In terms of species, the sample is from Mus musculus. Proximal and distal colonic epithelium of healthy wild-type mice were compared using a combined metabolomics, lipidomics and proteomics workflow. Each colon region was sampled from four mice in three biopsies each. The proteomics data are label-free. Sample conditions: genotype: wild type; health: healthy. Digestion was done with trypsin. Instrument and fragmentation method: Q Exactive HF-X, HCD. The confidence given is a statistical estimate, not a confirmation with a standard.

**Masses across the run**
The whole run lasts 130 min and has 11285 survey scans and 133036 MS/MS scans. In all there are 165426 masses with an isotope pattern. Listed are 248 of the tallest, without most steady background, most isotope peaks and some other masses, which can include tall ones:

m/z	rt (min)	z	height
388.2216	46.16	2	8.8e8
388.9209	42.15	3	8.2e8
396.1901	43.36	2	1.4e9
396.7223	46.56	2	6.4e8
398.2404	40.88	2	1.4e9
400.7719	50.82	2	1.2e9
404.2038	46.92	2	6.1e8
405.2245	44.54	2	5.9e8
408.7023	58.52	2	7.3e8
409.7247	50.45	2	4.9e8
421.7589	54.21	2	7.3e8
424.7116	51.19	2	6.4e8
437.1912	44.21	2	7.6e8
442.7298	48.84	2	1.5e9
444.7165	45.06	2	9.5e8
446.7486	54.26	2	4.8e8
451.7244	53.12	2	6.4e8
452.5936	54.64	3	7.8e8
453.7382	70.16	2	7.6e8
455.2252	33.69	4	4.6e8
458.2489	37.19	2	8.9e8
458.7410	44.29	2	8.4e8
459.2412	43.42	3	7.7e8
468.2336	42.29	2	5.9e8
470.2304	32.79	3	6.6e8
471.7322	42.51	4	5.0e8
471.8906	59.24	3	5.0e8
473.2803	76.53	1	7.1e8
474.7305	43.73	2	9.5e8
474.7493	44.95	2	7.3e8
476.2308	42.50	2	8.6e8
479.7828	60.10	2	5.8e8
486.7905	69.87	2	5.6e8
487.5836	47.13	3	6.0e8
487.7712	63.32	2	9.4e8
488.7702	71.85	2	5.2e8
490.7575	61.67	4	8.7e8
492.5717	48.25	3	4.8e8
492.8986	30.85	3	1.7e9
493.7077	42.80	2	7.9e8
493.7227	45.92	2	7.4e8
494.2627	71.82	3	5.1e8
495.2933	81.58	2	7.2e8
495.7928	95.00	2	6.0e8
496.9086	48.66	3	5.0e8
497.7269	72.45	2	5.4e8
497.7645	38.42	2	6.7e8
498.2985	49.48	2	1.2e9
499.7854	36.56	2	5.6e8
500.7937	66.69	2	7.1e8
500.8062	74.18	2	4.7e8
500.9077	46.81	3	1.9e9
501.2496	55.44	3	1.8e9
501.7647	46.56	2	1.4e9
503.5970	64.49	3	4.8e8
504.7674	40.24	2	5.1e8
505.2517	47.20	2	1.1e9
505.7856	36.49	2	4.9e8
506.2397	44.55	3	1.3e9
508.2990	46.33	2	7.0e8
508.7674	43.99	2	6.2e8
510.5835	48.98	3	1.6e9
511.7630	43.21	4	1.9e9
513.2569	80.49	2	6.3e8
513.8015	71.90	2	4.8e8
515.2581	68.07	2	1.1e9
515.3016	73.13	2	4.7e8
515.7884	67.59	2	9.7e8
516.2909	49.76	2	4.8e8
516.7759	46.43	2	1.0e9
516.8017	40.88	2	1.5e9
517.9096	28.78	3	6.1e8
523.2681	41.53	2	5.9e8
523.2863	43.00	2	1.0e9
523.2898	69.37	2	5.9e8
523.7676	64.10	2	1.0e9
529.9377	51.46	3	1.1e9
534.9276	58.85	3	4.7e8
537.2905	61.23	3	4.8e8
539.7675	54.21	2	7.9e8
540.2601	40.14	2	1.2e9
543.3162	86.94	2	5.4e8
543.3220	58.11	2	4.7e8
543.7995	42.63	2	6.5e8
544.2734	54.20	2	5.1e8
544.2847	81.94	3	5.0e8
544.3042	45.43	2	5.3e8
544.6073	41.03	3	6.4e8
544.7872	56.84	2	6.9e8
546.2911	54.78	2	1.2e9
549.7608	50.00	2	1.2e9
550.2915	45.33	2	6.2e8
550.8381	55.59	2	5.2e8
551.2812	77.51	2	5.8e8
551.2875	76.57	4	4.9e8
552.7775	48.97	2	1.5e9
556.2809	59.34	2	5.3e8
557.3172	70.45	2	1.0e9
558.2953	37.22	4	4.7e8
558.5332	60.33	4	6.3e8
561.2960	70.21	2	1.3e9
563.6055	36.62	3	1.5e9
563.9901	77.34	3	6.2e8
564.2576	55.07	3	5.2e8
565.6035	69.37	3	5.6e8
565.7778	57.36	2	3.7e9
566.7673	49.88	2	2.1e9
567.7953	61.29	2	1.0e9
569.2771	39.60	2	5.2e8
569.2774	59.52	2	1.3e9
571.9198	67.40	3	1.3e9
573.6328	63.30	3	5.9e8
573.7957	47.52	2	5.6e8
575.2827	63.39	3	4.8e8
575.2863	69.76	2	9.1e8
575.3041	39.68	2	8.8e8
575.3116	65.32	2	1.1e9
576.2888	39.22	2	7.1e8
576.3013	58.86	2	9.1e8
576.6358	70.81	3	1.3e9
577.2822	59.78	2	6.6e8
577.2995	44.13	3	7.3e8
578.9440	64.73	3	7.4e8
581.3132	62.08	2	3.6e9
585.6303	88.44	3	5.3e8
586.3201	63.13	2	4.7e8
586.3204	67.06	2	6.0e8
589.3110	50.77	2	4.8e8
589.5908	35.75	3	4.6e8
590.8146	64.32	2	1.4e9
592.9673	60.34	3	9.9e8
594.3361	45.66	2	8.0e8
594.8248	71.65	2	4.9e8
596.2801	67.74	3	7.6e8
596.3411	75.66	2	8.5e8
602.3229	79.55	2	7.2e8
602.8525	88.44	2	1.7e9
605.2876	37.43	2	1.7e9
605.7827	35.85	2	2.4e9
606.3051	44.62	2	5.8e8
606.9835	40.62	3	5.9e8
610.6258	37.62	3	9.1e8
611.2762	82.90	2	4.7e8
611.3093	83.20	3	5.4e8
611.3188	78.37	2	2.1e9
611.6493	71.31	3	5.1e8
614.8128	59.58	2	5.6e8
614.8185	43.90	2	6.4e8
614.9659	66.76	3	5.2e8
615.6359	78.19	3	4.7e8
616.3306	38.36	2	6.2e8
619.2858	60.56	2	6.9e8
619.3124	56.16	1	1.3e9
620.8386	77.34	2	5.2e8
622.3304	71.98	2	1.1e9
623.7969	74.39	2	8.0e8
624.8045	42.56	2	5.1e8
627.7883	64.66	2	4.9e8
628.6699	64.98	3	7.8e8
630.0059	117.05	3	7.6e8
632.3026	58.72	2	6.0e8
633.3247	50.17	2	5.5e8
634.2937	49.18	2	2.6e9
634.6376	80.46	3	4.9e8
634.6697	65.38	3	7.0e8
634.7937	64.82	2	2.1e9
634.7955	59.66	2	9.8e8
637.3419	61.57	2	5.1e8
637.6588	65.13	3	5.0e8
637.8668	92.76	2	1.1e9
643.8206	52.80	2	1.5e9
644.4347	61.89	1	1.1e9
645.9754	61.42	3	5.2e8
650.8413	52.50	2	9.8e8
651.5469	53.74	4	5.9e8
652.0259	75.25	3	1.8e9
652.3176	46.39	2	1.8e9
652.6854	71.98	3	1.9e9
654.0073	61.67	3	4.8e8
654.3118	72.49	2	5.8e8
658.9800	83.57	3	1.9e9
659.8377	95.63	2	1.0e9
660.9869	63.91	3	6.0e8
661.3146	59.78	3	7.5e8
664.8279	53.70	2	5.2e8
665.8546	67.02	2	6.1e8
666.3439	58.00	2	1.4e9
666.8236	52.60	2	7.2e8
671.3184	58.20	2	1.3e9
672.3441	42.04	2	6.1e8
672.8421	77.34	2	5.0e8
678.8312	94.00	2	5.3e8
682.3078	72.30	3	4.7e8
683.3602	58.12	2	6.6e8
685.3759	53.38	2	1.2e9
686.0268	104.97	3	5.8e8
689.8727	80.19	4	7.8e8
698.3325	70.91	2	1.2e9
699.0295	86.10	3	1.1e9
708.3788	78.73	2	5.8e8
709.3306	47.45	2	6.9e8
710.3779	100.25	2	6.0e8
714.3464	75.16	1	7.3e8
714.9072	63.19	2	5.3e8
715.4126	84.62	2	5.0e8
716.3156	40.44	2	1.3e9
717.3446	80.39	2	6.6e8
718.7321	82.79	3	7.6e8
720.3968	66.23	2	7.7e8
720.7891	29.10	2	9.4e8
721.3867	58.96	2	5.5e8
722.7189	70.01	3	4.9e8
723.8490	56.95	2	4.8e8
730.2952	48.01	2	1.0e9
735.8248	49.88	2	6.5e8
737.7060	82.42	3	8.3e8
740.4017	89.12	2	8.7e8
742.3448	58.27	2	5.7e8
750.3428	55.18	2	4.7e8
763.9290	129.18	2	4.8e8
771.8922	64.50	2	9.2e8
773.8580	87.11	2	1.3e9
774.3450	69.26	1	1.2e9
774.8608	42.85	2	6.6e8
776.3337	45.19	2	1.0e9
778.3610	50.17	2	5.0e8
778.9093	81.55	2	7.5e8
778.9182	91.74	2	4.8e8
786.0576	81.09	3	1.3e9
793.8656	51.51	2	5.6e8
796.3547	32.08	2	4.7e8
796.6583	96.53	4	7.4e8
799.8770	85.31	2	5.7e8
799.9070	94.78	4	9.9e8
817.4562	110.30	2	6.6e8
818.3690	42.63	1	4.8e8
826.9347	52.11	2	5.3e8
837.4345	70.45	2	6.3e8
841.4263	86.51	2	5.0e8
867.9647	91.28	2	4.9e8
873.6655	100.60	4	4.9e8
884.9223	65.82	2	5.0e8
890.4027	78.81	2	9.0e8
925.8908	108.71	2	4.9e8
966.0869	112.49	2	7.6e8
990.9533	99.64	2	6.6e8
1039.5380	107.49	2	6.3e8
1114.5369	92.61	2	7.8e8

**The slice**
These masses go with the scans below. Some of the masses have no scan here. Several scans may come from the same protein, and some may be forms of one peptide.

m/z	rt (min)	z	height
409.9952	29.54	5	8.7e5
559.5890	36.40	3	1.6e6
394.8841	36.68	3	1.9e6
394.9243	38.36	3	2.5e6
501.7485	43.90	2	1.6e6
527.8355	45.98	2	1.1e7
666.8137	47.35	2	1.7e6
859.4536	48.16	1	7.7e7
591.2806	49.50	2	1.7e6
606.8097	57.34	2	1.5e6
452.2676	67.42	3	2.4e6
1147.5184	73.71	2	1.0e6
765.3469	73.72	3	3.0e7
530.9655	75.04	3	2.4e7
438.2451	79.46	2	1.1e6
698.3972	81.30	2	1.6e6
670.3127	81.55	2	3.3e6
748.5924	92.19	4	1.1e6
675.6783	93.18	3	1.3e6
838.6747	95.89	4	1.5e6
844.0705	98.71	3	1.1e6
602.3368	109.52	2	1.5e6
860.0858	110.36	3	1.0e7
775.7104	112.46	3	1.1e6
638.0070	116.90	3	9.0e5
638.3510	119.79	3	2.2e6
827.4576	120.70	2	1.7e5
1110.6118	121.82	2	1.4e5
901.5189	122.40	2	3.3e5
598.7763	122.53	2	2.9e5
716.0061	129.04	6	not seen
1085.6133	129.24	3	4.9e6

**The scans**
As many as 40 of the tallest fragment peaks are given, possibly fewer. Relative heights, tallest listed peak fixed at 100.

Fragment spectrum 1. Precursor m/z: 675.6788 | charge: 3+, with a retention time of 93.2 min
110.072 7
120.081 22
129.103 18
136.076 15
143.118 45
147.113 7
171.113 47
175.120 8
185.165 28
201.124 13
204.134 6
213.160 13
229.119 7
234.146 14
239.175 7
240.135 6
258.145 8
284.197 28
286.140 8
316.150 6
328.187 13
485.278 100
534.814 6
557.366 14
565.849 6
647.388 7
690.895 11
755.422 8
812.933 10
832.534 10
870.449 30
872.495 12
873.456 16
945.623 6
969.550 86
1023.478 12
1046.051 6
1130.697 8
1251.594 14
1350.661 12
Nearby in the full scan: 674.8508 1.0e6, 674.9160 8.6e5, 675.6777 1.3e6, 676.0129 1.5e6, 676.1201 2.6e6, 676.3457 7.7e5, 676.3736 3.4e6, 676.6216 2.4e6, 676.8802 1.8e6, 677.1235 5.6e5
Assigned peaks: {"147.113": "y1 +K", "234.146": "y2 +S", "557.366": "y5 +PII", "832.534": "y7 +FK", "945.623": "y8 +I", "1130.697": "y10 +GQ", "565.849": "y10++", "647.388": "y11++ +Y", "690.895": "y12++ +S", "755.422": "y13++ +E", "812.933": "y14++ +D", "870.449": "y15++ +D", "286.140": "b3 +DGI", "129.103": "y1-H2O", "258.145": "a3", "120.081": "immonium F", "136.076": "immonium Y"}
ID: DGIDDESYGQIFKPIISK (confidence 99%)

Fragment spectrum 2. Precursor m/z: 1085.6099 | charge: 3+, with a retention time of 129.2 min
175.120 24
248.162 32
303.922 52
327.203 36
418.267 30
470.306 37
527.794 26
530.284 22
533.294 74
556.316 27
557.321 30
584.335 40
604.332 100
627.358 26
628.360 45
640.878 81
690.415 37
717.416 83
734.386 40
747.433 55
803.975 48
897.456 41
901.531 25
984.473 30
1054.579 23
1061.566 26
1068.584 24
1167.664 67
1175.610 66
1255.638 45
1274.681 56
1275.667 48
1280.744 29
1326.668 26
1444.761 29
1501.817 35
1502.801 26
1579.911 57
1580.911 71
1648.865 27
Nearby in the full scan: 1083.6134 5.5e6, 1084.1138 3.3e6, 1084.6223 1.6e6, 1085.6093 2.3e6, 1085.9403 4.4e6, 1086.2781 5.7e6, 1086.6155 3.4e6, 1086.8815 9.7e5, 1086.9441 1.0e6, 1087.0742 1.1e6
Assigned peaks: {"248.162": "y2 +TK", "418.267": "y4 +GI", "533.294": "y5 +N(deam)", "604.332": "y6 +A", "717.416": "y7 +I", "901.531": "y9 +AI", "1061.566": "y10 +C(cam)", "1175.610": "y11 +N", "1274.681": "y12 +V", "1501.817": "y15 +GGI", "1648.865": "y16 +F", "530.284": "b5", "1054.579": "b10", "527.794": "b10++", "1167.664": "b11 +I", "584.335": "b11++", "1280.744": "b12 +L", "640.878": "b12++", "690.415": "b13++ +V", "747.433": "b14++ +N", "803.975": "b15++ +I", "327.203": "int(LVN)"}
ID: LLTSDPKVEAILVNIFGGIVNC(cam)AIIAN(deam)GITK (confidence 99%)

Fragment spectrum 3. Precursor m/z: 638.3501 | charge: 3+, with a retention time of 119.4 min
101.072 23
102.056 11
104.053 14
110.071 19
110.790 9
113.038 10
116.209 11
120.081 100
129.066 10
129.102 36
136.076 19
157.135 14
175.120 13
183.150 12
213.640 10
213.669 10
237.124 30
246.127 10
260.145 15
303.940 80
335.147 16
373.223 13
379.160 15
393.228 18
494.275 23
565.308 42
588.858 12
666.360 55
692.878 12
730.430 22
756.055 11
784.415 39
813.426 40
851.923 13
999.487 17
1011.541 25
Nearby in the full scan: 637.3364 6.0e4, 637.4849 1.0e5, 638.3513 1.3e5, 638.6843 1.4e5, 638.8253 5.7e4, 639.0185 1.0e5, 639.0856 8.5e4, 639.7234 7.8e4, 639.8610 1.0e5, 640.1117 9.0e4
Assigned peaks: {"175.120": "y1 +R", "393.228": "y3 +AF", "494.275": "y4 +T", "565.308": "y5 +A", "666.360": "y6 +T", "813.426": "y7 +F", "999.487": "y9 +DA", "260.145": "b2 +MK", "373.223": "b3 +L", "730.430": "b6 +PIF", "104.053": "immonium M", "120.081": "immonium F"}
ID: MKLPIFIADAFTATAFR (confidence 99%)

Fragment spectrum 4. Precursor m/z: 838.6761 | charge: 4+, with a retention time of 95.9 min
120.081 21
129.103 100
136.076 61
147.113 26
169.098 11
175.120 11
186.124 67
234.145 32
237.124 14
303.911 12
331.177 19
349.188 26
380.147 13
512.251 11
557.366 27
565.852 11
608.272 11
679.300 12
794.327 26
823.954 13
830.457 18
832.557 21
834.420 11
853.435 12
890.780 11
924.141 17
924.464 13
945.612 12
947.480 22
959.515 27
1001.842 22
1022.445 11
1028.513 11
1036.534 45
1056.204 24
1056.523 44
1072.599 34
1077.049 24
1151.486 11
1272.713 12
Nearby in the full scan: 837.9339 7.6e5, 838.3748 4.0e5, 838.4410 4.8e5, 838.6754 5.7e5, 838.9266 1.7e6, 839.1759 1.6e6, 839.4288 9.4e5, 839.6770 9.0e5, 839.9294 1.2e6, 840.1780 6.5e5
Relative to scan 1, the neutral mass is about 1326.66 Da heavier. The peaks in common include that scan's y1, y2, y5, y8 and y10++.
Assigned peaks: {"147.113": "y1 +K", "234.145": "y2 +S", "557.366": "y5 +PII", "945.612": "y8 +IFK", "565.852": "y10++ +GQ", "890.780": "y23+++", "947.480": "y25+++ +AV", "1001.842": "y26+++ +Y", "186.124": "b2 +GK", "349.188": "b3 +Y", "512.251": "b4 +Y", "129.103": "y1-H2O", "169.098": "b2-NH3", "331.177": "b3-H2O", "834.420": "precursor-NH3++++", "380.147": "int(ESY)", "120.081": "immonium F", "136.076": "immonium Y"}
ID: GKYYAVNFPMRDGIDDESYGQIFKPIISK (confidence 90%)

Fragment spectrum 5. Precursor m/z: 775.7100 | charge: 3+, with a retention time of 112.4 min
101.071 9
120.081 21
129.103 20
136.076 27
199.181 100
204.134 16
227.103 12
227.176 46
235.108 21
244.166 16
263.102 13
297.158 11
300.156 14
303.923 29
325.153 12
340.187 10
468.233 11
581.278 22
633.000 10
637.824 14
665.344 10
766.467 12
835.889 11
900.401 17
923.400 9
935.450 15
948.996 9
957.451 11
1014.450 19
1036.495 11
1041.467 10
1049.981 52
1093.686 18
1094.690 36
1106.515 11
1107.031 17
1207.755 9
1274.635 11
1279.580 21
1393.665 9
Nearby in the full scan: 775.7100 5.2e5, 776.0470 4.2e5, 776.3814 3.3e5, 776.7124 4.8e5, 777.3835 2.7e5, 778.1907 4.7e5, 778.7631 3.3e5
Assigned peaks: {"204.134": "y2 +GK", "923.400": "y7", "1036.495": "y8 +L", "1279.580": "y10 +NE", "835.889": "y13++ +DYL", "900.401": "y14++ +E", "1014.450": "y16++ +DL", "1049.981": "y17++ +A", "1106.515": "y18++ +L", "227.176": "b2 +IL", "129.103": "y1-H2O", "1041.467": "y17-NH3++", "199.181": "a2", "300.156": "int(LAD)", "136.076": "immonium Y"}
ID: ILADLEDYLNELW(diox)EDKEGK (confidence 85%)

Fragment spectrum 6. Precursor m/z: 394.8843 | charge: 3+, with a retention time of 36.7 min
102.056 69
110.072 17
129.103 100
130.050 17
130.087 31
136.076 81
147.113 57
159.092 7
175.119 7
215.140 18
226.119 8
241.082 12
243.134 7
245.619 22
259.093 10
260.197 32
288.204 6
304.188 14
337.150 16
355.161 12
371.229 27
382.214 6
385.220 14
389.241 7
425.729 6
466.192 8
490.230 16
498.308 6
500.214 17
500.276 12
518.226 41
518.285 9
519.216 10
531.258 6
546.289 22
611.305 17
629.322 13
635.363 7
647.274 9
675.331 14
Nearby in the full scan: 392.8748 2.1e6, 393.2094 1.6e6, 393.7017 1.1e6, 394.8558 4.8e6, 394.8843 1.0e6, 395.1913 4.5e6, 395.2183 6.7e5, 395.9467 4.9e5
Assigned peaks: {"147.113": "y1 +K", "385.220": "b3 +LRD", "498.308": "b4 +L", "635.363": "b5 +H", "382.214": "b6++ +Q", "425.729": "b7++ +S", "129.103": "y1-H2O", "130.087": "y1-NH3", "531.258": "y4-NH3", "110.072": "immonium H", "159.092": "immonium W"}
ID: LRDLHQSWK (confidence 99%)

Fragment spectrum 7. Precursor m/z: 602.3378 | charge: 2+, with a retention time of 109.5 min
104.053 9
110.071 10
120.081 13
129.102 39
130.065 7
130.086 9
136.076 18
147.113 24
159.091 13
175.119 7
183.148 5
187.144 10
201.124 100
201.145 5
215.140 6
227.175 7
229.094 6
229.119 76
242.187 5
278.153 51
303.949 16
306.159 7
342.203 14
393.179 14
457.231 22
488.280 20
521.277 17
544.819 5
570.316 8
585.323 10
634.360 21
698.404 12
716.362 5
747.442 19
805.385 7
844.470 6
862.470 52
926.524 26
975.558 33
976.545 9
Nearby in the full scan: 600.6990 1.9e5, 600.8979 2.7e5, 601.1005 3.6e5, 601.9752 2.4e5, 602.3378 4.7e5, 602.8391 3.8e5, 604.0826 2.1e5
Assigned peaks: {"147.113": "y1 +K", "278.153": "y2 +M", "393.179": "y3 +D", "521.277": "y4 +K", "634.360": "y5 +I", "747.442": "y6 +I", "862.470": "y7 +D", "975.558": "y8 +L", "488.280": "y8++", "544.819": "y9++ +L", "229.119": "b2 +DL", "342.203": "b3 +L", "457.231": "b4 +D", "570.316": "b5 +I", "926.524": "b8 +IKD", "129.102": "y1-H2O", "130.086": "y1-NH3", "844.470": "y7-H2O", "201.124": "a2", "227.175": "int(LL)", "242.187": "int(IK)", "104.053": "immonium M"}
ID: DLLDIIKDMK (confidence 99%)

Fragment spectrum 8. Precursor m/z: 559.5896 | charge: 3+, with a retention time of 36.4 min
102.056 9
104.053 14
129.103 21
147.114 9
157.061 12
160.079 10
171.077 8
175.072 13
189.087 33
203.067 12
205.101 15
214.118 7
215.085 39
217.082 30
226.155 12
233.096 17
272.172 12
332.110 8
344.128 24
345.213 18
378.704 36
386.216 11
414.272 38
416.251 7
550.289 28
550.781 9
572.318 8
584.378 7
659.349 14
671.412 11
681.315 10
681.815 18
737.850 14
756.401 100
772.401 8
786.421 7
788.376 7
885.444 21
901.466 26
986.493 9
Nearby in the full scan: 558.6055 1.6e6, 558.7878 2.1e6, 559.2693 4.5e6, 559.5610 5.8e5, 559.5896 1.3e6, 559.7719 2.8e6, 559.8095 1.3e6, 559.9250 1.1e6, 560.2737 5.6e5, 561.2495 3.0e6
Assigned peaks: no ion series assigned
ID: not identified

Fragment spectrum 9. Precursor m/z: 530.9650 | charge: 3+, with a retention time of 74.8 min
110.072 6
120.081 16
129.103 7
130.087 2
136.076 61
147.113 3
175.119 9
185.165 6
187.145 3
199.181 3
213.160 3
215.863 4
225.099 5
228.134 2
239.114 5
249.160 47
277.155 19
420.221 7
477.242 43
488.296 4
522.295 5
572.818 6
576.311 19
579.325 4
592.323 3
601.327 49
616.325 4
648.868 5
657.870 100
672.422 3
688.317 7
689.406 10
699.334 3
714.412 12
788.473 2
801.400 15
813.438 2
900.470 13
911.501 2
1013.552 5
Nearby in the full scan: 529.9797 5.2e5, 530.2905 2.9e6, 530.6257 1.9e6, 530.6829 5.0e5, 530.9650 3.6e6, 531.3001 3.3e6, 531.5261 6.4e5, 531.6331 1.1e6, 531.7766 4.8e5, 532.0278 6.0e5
Assigned peaks: {"175.119": "y1 +R", "616.325": "y5", "522.295": "y9++", "572.818": "y10++ +T", "601.327": "y11++ +G", "657.870": "y12++ +L", "714.412": "y13++ +L", "277.155": "b2 +YL", "592.323": "y11-H2O++", "648.868": "y12-H2O++", "249.160": "a2", "136.076": "immonium Y"}
ID: YLLGTSLARPC(cam)IAR (confidence 99%)
Likely interfering peptide: KSDIDEIVLVGGSTR, charge 3, m/z 530.29; its peaks: y4 420.221, y5 477.242, y6 576.311, b6 688.317, b7 801.400, b8 900.470, b9 1013.552

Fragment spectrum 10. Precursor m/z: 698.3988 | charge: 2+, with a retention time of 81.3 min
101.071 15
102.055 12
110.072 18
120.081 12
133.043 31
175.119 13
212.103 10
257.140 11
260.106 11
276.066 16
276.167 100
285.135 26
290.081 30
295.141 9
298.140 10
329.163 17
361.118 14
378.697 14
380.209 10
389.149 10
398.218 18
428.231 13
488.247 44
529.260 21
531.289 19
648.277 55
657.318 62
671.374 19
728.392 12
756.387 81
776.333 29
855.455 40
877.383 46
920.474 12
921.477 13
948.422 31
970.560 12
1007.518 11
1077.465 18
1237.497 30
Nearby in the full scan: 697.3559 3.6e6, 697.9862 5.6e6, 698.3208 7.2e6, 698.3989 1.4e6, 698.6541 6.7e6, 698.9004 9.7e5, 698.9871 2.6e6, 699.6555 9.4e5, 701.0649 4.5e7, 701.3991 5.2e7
Assigned peaks: {"671.374": "y6", "970.560": "y9 +SLV", "212.103": "b2 +NP", "295.141": "b3-H2O", "101.071": "immonium Q", "102.055": "immonium E"}
ID: NPTISLVPEQIGK (confidence 70%); else NPERRTRPLTR (confidence 5%)
More than one sequence is compatible with the scan.
Likely interfering peptide: HFIMQVVC(cam)EATQC(cam)PDTR, charge 3, m/z 697.99; its peaks: y1 175.119, y2 276.167, b2 285.135, b3 398.218, y4 488.247, b4 529.260, y5 648.277, b5 657.318, b6 756.387, y6 776.333, b7 855.455, y7 877.383, y8 948.422, y9 1077.465, y10 1237.497

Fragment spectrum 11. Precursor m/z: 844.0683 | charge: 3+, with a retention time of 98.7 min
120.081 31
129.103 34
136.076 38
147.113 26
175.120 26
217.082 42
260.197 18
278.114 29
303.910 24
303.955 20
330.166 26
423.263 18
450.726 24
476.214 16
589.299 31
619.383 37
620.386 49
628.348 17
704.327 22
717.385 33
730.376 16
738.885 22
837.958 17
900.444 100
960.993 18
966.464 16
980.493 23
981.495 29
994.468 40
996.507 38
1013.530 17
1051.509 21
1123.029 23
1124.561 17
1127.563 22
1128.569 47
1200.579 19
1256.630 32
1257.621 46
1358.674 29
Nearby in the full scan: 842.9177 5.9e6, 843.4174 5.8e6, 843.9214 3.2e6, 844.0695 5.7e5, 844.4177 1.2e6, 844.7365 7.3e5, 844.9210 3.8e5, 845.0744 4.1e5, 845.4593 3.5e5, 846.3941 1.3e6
Assigned peaks: {"175.120": "y1 +R", "476.214": "y4 +GED", "589.299": "y5 +I", "704.327": "y6 +D", "900.444": "y8 +PV", "450.726": "y8++", "1013.530": "y9 +L", "994.468": "y18++", "1123.029": "y21++ +GSI", "996.507": "y9-NH3", "1124.561": "y10-NH3", "120.081": "immonium F"}
ID: ADVGSIGGTMSHEFQLPVDIGEDR (confidence 90%)

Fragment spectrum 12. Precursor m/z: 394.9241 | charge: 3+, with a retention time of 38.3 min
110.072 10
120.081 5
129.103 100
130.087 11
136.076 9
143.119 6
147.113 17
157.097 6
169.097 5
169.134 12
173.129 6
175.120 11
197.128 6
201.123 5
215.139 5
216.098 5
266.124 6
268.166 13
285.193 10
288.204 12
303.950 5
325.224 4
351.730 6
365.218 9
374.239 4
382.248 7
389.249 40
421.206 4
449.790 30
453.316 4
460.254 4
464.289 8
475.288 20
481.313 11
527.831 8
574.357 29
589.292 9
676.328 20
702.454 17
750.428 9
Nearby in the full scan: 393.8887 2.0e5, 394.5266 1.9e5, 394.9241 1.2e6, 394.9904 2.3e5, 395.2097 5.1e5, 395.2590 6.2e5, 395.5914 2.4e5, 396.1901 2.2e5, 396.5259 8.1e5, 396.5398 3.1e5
Assigned peaks: {"147.113": "y1 +K", "374.239": "y3 +NI", "475.288": "y4 +T", "574.357": "y5 +V", "702.454": "y6 +K", "351.730": "y6++", "449.790": "y8++ +PV", "527.831": "y10++ +GV", "285.193": "b3 +KGV", "382.248": "b4 +P", "481.313": "b5 +V", "129.103": "y1-H2O", "130.087": "y1-NH3", "169.097": "b2-NH3", "268.166": "b3-NH3", "365.218": "b4-NH3", "464.289": "b5-NH3", "453.316": "a5", "389.249": "precursor-NH3+++", "157.097": "int(GV)", "169.134": "int(VP-CO)", "173.129": "int(VT-CO)", "197.128": "int(VP)", "201.123": "int(VT)", "216.098": "int(TN)", "325.224": "int(PVK)"}
ID: KGVPVKVTNIK (confidence 99%)

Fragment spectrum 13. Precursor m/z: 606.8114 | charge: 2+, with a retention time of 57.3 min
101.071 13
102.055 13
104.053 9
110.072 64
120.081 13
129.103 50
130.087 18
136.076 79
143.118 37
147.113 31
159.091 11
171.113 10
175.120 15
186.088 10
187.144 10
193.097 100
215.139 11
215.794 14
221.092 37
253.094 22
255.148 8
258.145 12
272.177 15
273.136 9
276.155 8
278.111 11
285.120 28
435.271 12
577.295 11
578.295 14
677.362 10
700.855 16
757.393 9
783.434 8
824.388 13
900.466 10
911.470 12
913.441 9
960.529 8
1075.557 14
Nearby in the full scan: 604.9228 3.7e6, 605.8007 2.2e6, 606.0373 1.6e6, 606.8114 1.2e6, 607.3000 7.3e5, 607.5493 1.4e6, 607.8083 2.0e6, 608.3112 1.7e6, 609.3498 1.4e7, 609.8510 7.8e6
Assigned peaks: {"147.113": "y1 +K", "276.155": "y2 +E", "960.529": "y8", "1075.557": "y9 +D", "253.094": "b2 +HD", "824.388": "b7", "129.103": "y1-H2O", "130.087": "y1-NH3", "258.145": "y2-H2O", "102.055": "immonium E", "110.072": "immonium H"}
ID: HDEVLTELEK (confidence 99%)

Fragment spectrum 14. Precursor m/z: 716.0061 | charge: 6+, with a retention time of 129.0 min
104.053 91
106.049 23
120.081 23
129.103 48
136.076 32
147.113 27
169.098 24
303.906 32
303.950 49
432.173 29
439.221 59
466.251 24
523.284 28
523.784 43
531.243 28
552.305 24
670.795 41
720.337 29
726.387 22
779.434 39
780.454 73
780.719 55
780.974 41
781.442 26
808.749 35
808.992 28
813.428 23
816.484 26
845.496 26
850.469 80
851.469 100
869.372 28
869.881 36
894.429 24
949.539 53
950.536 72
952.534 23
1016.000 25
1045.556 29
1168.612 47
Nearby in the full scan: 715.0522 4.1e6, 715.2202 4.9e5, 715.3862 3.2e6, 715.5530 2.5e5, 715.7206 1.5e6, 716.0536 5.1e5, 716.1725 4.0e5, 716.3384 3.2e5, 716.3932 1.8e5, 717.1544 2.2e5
Assigned peaks: {"466.251": "y4", "670.795": "y12++", "720.337": "y13++ +V", "1016.000": "y18++", "432.173": "b3 +MYH", "531.243": "b4 +V", "869.372": "b15++", "104.053": "immonium M", "136.076": "immonium Y", "869.881": "b15++ isotope"}
ID: MYHVPDDKYGC(cam)LSGNIPALELMALYVAAAMHDYDHPGR (confidence 60%)

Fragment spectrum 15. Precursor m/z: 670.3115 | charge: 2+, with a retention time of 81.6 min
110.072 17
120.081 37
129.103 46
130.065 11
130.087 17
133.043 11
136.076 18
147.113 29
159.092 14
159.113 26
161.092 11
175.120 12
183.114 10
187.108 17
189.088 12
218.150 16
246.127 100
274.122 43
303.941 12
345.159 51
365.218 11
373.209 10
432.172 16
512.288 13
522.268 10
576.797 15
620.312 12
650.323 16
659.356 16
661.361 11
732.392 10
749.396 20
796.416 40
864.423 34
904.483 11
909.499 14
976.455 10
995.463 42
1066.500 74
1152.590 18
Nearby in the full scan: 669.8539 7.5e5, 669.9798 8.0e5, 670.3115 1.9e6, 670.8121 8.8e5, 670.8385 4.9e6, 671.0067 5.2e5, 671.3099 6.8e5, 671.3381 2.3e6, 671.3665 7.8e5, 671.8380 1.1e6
Assigned peaks: {"175.120": "y1 +R", "522.268": "y4 +AFE", "650.323": "y5 +Q", "749.396": "y6 +V", "864.423": "y7 +D", "995.463": "y8 +M", "1066.500": "y9 +A", "274.122": "b2 +C(cam)L", "345.159": "b3 +A", "133.043": "a1", "246.127": "a2", "120.081": "immonium F"}
ID: C(cam)LAMDVQAFER (confidence 99%)
Likely interfering peptide: TSDQIHFFFAK, charge 2, m/z 670.84; its peaks: y1 147.113, b2 189.088, y2 218.150, y3 365.218, b4 432.172, y4 512.288, y5 659.356, y6 796.416, y7 909.499, b8 976.455, y9 1152.590

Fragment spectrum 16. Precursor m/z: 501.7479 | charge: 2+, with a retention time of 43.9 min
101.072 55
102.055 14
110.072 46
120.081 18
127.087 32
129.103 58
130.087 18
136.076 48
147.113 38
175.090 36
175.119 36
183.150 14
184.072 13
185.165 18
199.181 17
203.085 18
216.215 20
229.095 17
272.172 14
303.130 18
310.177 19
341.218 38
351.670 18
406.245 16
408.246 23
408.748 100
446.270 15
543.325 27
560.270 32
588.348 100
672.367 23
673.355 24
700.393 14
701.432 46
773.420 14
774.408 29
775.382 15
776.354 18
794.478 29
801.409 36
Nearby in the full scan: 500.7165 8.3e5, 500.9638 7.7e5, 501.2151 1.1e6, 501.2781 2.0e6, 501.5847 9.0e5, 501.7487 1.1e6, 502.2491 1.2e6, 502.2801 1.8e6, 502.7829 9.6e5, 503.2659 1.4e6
Assigned peaks: {"147.113": "y1 +K", "310.177": "y2 +Y", "560.270": "y4 +SY", "673.355": "y5 +L", "774.408": "y6 +T", "229.095": "b2 +NN", "129.103": "y1-H2O", "130.087": "y1-NH3", "136.076": "immonium Y"}
ID: NNTLSYYK (confidence 99%)

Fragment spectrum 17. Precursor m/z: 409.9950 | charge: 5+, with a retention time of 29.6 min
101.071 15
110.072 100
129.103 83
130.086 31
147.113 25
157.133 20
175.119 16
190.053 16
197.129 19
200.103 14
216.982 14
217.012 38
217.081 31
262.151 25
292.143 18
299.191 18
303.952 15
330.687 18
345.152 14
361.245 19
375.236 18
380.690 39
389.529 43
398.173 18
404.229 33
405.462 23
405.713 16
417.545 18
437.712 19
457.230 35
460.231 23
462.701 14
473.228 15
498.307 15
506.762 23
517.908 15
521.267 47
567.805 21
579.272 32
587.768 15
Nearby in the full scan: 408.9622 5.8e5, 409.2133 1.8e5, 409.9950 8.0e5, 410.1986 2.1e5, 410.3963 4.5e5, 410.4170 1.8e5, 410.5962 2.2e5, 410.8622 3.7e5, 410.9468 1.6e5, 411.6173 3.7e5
Assigned peaks: {"147.113": "y1 +K", "361.245": "y3 +TL", "498.307": "y4 +H", "299.191": "y5++ +V", "380.690": "b6++", "437.712": "b7++ +N", "292.143": "b7+++", "473.228": "b8++ +A", "587.768": "b10++ +ND", "129.103": "y1-H2O", "130.086": "y1-NH3", "110.072": "immonium H"}
ID: HKEDLHNANDC(cam)DVHTLK (confidence 99%)

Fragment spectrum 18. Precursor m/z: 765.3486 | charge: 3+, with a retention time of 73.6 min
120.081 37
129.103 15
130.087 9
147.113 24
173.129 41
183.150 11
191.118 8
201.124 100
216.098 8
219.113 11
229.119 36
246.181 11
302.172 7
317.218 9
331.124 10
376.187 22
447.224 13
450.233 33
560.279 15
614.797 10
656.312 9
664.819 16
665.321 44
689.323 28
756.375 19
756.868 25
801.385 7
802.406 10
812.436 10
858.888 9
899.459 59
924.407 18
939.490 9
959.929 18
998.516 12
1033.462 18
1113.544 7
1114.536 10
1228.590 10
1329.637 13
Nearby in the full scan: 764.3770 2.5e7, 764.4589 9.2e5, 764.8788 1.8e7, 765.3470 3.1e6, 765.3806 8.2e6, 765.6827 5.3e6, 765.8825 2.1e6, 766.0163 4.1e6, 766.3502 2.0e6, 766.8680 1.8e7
Assigned peaks: {"560.279": "y5", "689.323": "y6 +E", "802.406": "y7 +I", "899.459": "y8 +P", "450.233": "y8++", "858.888": "y15++", "924.407": "y16++ +M", "959.929": "y17++ +A", "1033.462": "y18++ +F", "229.119": "b2 +DI", "376.187": "b3 +F", "447.224": "b4 +A", "201.124": "a2", "191.118": "int(FA-CO)", "219.113": "int(FA)", "331.124": "int(SEN)", "120.081": "immonium F"}
ID: DIFAMDDKSENEPIENEAAR (confidence 90%)

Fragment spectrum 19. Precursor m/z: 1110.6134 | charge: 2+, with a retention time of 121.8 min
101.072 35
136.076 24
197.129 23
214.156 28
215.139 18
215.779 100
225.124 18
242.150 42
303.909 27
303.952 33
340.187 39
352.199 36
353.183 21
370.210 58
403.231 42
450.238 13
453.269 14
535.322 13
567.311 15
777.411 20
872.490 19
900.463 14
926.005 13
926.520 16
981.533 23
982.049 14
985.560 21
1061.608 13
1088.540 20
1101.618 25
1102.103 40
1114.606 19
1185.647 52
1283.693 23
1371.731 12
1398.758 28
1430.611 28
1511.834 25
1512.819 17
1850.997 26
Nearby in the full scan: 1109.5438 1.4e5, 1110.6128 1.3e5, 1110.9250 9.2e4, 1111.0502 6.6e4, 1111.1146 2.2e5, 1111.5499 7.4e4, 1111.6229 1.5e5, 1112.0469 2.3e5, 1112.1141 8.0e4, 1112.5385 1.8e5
Assigned peaks: {"403.231": "y4", "872.490": "y8", "985.560": "y9 +L", "1114.606": "y10 +E", "1185.647": "y11 +A", "1398.758": "y13 +NV", "1511.834": "y14 +L", "1850.997": "y17 +PLE", "926.005": "y17++", "242.150": "b2 +QI", "370.210": "b3 +Q", "981.533": "y18-NH3++", "225.124": "b2-NH3", "352.199": "b3-H2O", "353.183": "b3-NH3", "450.238": "b4-NH3", "101.072": "a1", "214.156": "a2", "1101.618": "precursor-H2O++", "1102.103": "precursor-NH3++", "340.187": "int(PLE)", "453.269": "int(PLEL)", "567.311": "int(PLELN)"}
ID: QIQPLELNVAELQDLLGQAK (confidence 90%)

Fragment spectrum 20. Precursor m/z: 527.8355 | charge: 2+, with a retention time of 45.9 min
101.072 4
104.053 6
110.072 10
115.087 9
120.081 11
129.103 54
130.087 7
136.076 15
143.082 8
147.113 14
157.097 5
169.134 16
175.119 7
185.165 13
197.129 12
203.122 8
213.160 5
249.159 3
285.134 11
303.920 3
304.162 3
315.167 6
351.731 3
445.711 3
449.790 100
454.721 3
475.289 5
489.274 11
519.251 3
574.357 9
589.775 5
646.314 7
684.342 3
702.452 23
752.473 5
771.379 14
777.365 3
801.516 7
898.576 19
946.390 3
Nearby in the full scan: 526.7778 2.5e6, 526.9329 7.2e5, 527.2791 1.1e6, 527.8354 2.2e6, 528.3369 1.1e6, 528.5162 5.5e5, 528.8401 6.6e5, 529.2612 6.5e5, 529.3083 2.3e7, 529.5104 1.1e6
Compared with scan 12, the neutral mass is about 128.09 Da lighter. Shared peaks include that scan's y1, y4, y5, y6, y6++ and y8++. Moved by the same mass: scan 12's b3 to 157.097 (b2 here).
Assigned peaks: {"147.113": "y1 +K", "475.289": "y4 +TNI", "574.357": "y5 +V", "702.452": "y6 +K", "351.731": "y6++", "801.516": "y7 +V", "898.576": "y8 +P", "449.790": "y8++", "157.097": "b2 +GV", "130.087": "y1-NH3", "129.103": "a2", "169.134": "int(VP-CO)", "197.129": "int(VP)", "315.167": "int(VTN)"}
ID: GVPVKVTNIK (confidence 99%)

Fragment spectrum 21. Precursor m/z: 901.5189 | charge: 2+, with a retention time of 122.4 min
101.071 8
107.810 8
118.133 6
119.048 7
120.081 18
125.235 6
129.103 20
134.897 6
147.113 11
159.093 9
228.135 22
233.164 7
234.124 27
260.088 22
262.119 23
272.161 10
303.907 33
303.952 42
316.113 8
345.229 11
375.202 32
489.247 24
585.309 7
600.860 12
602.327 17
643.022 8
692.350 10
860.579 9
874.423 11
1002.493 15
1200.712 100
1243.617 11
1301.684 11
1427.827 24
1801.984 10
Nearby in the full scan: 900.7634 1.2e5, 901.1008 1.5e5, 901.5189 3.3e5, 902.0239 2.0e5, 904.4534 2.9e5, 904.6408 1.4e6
Assigned peaks: {"345.229": "y3 +GLR", "1200.712": "y10", "600.860": "y10++", "1427.827": "y12 +NL", "262.119": "b2 +NF", "375.202": "b3 +I", "489.247": "b4 +N", "602.327": "b5 +L", "585.309": "b5-NH3", "234.124": "a2", "228.135": "int(IN)", "101.071": "immonium Q", "120.081": "immonium F"}
ID: NFINLPIYQQLLGLR (confidence 90%)

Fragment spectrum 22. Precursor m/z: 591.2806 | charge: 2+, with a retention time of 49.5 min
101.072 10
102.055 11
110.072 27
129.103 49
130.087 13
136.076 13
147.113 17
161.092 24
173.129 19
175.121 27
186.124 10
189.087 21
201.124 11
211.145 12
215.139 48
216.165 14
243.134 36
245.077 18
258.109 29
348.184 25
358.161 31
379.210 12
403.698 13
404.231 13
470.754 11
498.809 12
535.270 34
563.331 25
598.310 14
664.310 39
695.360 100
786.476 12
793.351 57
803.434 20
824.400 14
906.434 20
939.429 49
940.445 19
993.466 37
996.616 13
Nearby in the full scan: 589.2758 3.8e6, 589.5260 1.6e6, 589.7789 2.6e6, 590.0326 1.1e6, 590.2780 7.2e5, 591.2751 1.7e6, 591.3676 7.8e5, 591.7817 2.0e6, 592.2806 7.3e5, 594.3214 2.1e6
Assigned peaks: {"175.121": "y1 +R", "404.231": "y3 +TQ", "535.270": "y4 +M", "664.310": "y5 +E", "793.351": "y6 +E", "906.434": "y7 +L", "993.466": "y8 +S", "189.087": "b2 +TS", "258.109": "b3-H2O", "161.092": "a2", "101.072": "immonium Q", "102.055": "immonium E"}
ID: TSSLEEMTQR (confidence 99%)

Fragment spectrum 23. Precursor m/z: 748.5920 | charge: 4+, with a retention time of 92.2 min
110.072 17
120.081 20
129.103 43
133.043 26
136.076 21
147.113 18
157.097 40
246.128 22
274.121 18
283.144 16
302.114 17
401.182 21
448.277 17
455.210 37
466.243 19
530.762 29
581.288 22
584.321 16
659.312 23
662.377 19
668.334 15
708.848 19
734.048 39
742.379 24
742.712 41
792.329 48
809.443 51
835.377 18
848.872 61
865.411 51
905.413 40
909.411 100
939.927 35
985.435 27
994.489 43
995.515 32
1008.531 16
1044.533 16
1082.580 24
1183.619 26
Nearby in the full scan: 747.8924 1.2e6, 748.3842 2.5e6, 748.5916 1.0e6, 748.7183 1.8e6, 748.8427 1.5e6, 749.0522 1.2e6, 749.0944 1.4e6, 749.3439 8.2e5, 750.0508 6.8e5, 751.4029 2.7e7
Assigned peaks: {"147.113": "y1 +K", "909.411": "y7", "455.210": "y7++", "668.334": "b6", "792.329": "b13++", "848.872": "b14++ +L", "905.413": "b15++ +L", "985.435": "b16++ +C(cam)", "129.103": "y1-H2O", "110.072": "immonium H", "133.043": "immonium C(cam)", "136.076": "immonium Y"}
ID: ARPDDLMNMQHC(cam)NLLC(cam)LPENYQMK (confidence 90%)

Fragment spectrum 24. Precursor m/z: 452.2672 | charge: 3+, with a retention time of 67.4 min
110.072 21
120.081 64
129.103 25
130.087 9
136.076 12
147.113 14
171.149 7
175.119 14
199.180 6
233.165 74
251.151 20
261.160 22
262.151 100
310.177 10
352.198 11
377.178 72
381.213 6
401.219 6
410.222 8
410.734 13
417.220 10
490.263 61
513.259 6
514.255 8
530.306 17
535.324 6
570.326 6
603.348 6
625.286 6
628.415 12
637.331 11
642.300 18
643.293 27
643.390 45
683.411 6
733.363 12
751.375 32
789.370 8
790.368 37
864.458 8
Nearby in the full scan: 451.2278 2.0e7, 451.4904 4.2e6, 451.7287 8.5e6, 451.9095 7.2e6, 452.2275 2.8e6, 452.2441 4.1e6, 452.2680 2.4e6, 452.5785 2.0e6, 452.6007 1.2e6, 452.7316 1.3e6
Assigned peaks: {"147.113": "y1 +K", "535.324": "y4 +FIQ", "570.326": "b6", "683.411": "b7 +L", "410.734": "b8++ +H", "129.103": "y1-H2O", "130.087": "y1-NH3", "110.072": "immonium H", "120.081": "immonium F"}
ID: GGDKVLLHFIQK (confidence 90%)

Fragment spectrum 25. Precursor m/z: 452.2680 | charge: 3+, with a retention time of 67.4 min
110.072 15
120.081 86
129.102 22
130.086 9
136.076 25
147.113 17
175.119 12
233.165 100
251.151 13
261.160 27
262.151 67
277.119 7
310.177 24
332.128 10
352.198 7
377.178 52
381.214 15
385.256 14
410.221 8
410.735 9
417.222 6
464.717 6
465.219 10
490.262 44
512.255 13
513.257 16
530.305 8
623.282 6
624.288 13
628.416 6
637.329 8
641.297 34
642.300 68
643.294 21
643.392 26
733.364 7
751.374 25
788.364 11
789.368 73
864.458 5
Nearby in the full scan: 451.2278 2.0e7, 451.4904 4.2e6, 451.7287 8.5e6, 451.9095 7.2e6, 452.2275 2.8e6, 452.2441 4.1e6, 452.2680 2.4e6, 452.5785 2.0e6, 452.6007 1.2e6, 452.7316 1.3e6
Assigned peaks: {"147.113": "y1 +K", "410.735": "b8++", "129.102": "y1-H2O", "130.086": "y1-NH3", "110.072": "immonium H", "120.081": "immonium F"}
ID: GGDKVLLHFIQK (confidence 60%)
Likely interfering peptide: LFEMAYK, charge 2, m/z 451.23; its peaks: b2 261.160, y2 310.177, y3 381.214, y4 512.255, y5 641.297, y6 788.364

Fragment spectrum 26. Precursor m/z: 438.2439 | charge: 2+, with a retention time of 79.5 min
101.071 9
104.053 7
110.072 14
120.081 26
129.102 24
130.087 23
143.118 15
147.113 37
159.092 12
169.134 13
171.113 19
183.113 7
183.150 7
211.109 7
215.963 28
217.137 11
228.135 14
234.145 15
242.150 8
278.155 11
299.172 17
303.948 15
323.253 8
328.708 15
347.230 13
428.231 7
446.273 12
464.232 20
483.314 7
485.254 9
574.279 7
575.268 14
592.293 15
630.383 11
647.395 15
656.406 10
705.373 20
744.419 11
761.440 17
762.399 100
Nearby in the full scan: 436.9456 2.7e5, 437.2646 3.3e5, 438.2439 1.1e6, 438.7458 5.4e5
Assigned peaks: {"147.113": "y1 +K", "278.155": "y2 +M", "464.232": "y3 +W", "592.293": "y4 +Q", "705.373": "y5 +L", "762.399": "y6 +G", "171.113": "b2 +LG", "129.102": "y1-H2O", "130.087": "y1-NH3", "574.279": "y4-H2O", "575.268": "y4-NH3", "143.118": "a2", "242.150": "int(LQ)", "299.172": "int(GLQ)", "428.231": "int(LQW)", "485.254": "int(GLQW)", "101.071": "immonium Q", "104.053": "immonium M", "159.092": "immonium W"}
ID: LGLQWMK (confidence 99%)

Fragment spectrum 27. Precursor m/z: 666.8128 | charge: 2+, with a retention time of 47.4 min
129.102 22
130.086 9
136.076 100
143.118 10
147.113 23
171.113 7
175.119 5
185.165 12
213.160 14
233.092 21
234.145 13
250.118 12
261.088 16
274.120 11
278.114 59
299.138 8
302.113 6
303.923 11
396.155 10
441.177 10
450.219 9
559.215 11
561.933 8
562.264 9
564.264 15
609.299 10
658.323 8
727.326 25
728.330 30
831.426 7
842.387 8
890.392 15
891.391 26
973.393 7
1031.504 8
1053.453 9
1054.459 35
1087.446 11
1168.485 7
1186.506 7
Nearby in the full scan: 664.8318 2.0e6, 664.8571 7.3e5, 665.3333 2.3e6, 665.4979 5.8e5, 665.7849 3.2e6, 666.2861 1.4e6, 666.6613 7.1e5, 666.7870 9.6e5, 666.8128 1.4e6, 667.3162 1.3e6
Assigned peaks: {"147.113": "y1 +K", "1031.504": "y9", "609.299": "y10++ +W", "302.113": "b2 +DW", "973.393": "b8", "1087.446": "b9 +N", "1186.506": "b10 +V", "129.102": "y1-H2O", "130.086": "y1-NH3", "1168.485": "b10-H2O", "274.120": "a2"}
ID: DWDEVRGDNVK (confidence 99%)
Likely interfering peptide: YNYYYNTDSK, charge 2, m/z 665.79; its peaks: y2 234.145, b2 278.114, b3 441.177, y4 450.219, y5 564.264, y6 727.326, y7 890.392, y8 1053.453

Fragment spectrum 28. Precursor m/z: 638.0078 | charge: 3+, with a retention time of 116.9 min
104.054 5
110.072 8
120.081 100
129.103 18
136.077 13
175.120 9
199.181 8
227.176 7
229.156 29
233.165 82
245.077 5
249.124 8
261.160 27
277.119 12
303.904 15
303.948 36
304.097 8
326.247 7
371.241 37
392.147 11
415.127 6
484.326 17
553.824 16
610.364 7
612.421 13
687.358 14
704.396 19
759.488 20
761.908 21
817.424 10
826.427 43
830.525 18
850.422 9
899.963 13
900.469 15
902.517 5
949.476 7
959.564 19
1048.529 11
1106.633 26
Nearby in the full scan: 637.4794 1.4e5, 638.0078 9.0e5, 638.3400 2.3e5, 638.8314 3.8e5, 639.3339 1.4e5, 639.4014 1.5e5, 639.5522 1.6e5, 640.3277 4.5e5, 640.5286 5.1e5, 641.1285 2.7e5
Assigned peaks: {"175.120": "y1 +R", "371.241": "y3 +PV", "484.326": "y4 +I", "612.421": "y5 +K", "759.488": "y6 +F", "830.525": "y7 +A", "959.564": "y8 +E", "1106.633": "y9 +F", "553.824": "y9++", "610.364": "y10++ +L", "704.396": "y12++ +MG", "761.908": "y13++ +D", "826.427": "y14++ +E", "899.963": "y15++ +F", "261.160": "b2 +LF", "817.424": "y14-H2O++", "233.165": "a2", "245.077": "int(ED)", "249.124": "int(FE-CO)", "277.119": "int(FE)", "304.097": "int(DMG)", "392.147": "int(FED)", "104.054": "immonium M", "120.081": "immonium F", "900.469": "y15++ isotope"}
ID: LFEDMGLFEAFKIPVR (confidence 99%)

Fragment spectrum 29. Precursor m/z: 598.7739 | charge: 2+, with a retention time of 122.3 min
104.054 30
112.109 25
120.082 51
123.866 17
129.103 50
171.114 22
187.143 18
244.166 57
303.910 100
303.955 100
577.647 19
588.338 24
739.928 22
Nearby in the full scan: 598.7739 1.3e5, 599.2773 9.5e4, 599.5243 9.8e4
Assigned peaks: {"244.166": "y2 +PK", "129.103": "y1-H2O", "120.082": "immonium F"}
ID: KTC(cam)FDPDSPK selected as M+2 (confidence 55%)

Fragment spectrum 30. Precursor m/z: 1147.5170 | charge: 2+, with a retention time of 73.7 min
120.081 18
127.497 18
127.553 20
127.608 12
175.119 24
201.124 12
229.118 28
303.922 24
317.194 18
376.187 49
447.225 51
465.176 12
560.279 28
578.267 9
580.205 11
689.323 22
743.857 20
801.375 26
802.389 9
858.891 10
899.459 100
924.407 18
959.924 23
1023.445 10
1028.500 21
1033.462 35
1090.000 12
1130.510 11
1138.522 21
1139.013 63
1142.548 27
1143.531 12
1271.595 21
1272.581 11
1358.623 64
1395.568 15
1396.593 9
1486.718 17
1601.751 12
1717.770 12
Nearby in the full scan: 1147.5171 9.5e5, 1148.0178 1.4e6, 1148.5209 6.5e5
Same neutral mass as scan 18, in a different charge state and at about the same time. The peaks in common include scan 18's b4, y5, y6, y8, y15++, y16++, y17++ and y18++.
Assigned peaks: {"175.119": "y1 +R", "317.194": "y3 +AA", "560.279": "y5 +NE", "689.323": "y6 +E", "899.459": "y8 +PI", "1028.500": "y9 +E", "1142.548": "y10 +N", "1271.595": "y11 +E", "1358.623": "y12 +S", "1486.718": "y13 +K", "743.857": "y13++", "1601.751": "y14 +D", "801.375": "y14++", "858.891": "y15++ +D", "924.407": "y16++ +M", "959.924": "y17++ +A", "1033.462": "y18++ +F", "1090.000": "y19++ +I", "229.118": "b2 +DI", "376.187": "b3 +F", "447.225": "b4 +A", "578.267": "b5 +M", "1023.445": "b9", "1395.568": "b12 +ENE", "201.124": "a2", "1138.522": "precursor-H2O++", "1139.013": "precursor-NH3++", "120.081": "immonium F"}
ID: DIFAMDDKSENEPIENEAAR (confidence 99%)

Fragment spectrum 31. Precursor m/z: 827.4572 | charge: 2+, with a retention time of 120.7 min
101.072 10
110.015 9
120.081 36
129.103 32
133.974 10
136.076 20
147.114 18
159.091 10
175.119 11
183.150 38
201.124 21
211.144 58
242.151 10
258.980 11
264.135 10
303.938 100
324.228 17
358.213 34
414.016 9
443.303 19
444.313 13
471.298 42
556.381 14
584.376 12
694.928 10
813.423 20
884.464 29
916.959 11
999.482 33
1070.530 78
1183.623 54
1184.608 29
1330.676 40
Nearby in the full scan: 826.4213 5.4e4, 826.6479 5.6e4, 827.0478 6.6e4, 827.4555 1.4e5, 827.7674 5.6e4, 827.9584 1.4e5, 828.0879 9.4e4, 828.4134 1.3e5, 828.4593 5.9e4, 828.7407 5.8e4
Relative to scan 3, this peptide measures about 259.13 Da lighter. Recurring here: that scan's y1, y7 and y9. Shifted by that mass: scan 3's b6 to 471.298 (b4 here).
Assigned peaks: {"175.119": "y1 +R", "813.423": "y7", "884.464": "y8 +A", "999.482": "y9 +D", "1070.530": "y10 +A", "1183.623": "y11 +I", "1330.676": "y12 +F", "211.144": "b2 +LP", "324.228": "b3 +I", "471.298": "b4 +F", "584.376": "b5 +I", "183.150": "a2", "443.303": "a4", "358.213": "int(PIF)", "120.081": "immonium F"}
ID: LPIFIADAFTATAFR (confidence 99%)

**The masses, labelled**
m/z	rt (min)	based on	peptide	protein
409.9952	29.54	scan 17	HKEDLHNANDC(cam)DVHTLK	Srpk1
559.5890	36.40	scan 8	unlabelled	-
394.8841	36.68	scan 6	LRDLHQSWK	Pggt1b
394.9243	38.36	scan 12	KGVPVKVTNIK	Ass1
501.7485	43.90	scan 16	NNTLSYYK	Cert1
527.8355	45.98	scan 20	GVPVKVTNIK	Ass1
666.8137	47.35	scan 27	DWDEVRGDNVK	Yes1
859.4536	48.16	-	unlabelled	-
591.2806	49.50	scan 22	TSSLEEMTQR	Macf1
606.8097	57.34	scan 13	HDEVLTELEK	Farp2
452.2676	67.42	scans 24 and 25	GGDKVLLHFIQK	Prxl2b
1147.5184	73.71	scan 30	DIFAMDDKSENEPIENEAAR	Suclg2
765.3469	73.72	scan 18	DIFAMDDKSENEPIENEAAR	Suclg2
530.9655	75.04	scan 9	YLLGTSLARPC(cam)IAR	Ass1
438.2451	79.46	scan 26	LGLQWMK	Pars2
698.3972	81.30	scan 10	NPTISLVPEQIGK (uncertain)	Tom1l1, if the peptide is right
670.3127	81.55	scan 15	C(cam)LAMDVQAFER	Prkar2b
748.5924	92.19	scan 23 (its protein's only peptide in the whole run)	ARPDDLMNMQHC(cam)NLLC(cam)LPENYQMK	Naa11 (rests on one peptide)
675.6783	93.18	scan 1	DGIDDESYGQIFKPIISK	Hdac2
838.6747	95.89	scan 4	GKYYAVNFPMRDGIDDESYGQIFKPIISK	Hdac2
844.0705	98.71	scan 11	ADVGSIGGTMSHEFQLPVDIGEDR	Pars2
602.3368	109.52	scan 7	DLLDIIKDMK	Mrps31
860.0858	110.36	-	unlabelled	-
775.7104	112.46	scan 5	ILADLEDYLNELW(diox)EDKEGK	Eif3c
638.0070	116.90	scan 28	LFEDMGLFEAFKIPVR	Pde3a
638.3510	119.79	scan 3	MKLPIFIADAFTATAFR	Pbld2 (or a close relative)
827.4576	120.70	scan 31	LPIFIADAFTATAFR	Pbld2 (or a close relative)
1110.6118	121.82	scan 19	QIQPLELNVAELQDLLGQAK	Macf1
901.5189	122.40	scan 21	NFINLPIYQQLLGLR	Macf1
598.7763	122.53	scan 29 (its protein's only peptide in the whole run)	KTC(cam)FDPDSPK selected as M+2 (uncertain)	Pappa2, if the peptide is right (rests on one peptide)
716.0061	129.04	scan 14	MYHVPDDKYGC(cam)LSGNIPALELMALYVAAAMHDYDHPGR (uncertain)	Pde3a, if the peptide is right
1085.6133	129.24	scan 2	LLTSDPKVEAILVNIFGGIVNC(cam)AIIAN(deam)GITK	Suclg2

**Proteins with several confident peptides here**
- Scans 1 and 4: 2 peptides of Histone deacetylase 2 (Hdac2, P70288). These scans cover residues 220-248 of its 488 residues.
- Scans 2, 18 and 30: 2 peptides of Succinate--CoA ligase [GDP-forming] subunit beta, mitochondrial (Suclg2, Q9Z2I8). These scans cover residues 273-292 and 349-379 of its 433 residues.
- Scans 3 and 31: 2 peptides of Phenazine biosynthesis-like domain-containing protein 2 (Pbld2, Q9CXN7). These scans cover residues 1-17 of its 288 residues. Each could also come from a close relative.
- Scans 9, 12 and 20: 3 peptides of Argininosuccinate synthase (Ass1, P16460). These scans cover residues 87-100 and 229-239 of its 412 residues.
- Scans 11 and 26: 2 peptides of Probable proline--tRNA ligase, mitochondrial (Pars2, Q8CFI5). These scans cover residues 237-243 and 246-269 of its 475 residues.
- Scans 19, 21 and 22: 3 peptides of Microtubule-actin cross-linking factor 1, isoforms 1/2/3/4 (Macf1, Q9QXZ0). These scans cover residues 1607-1621, 3351-3370 and 4966-4975 of its 7354 residues.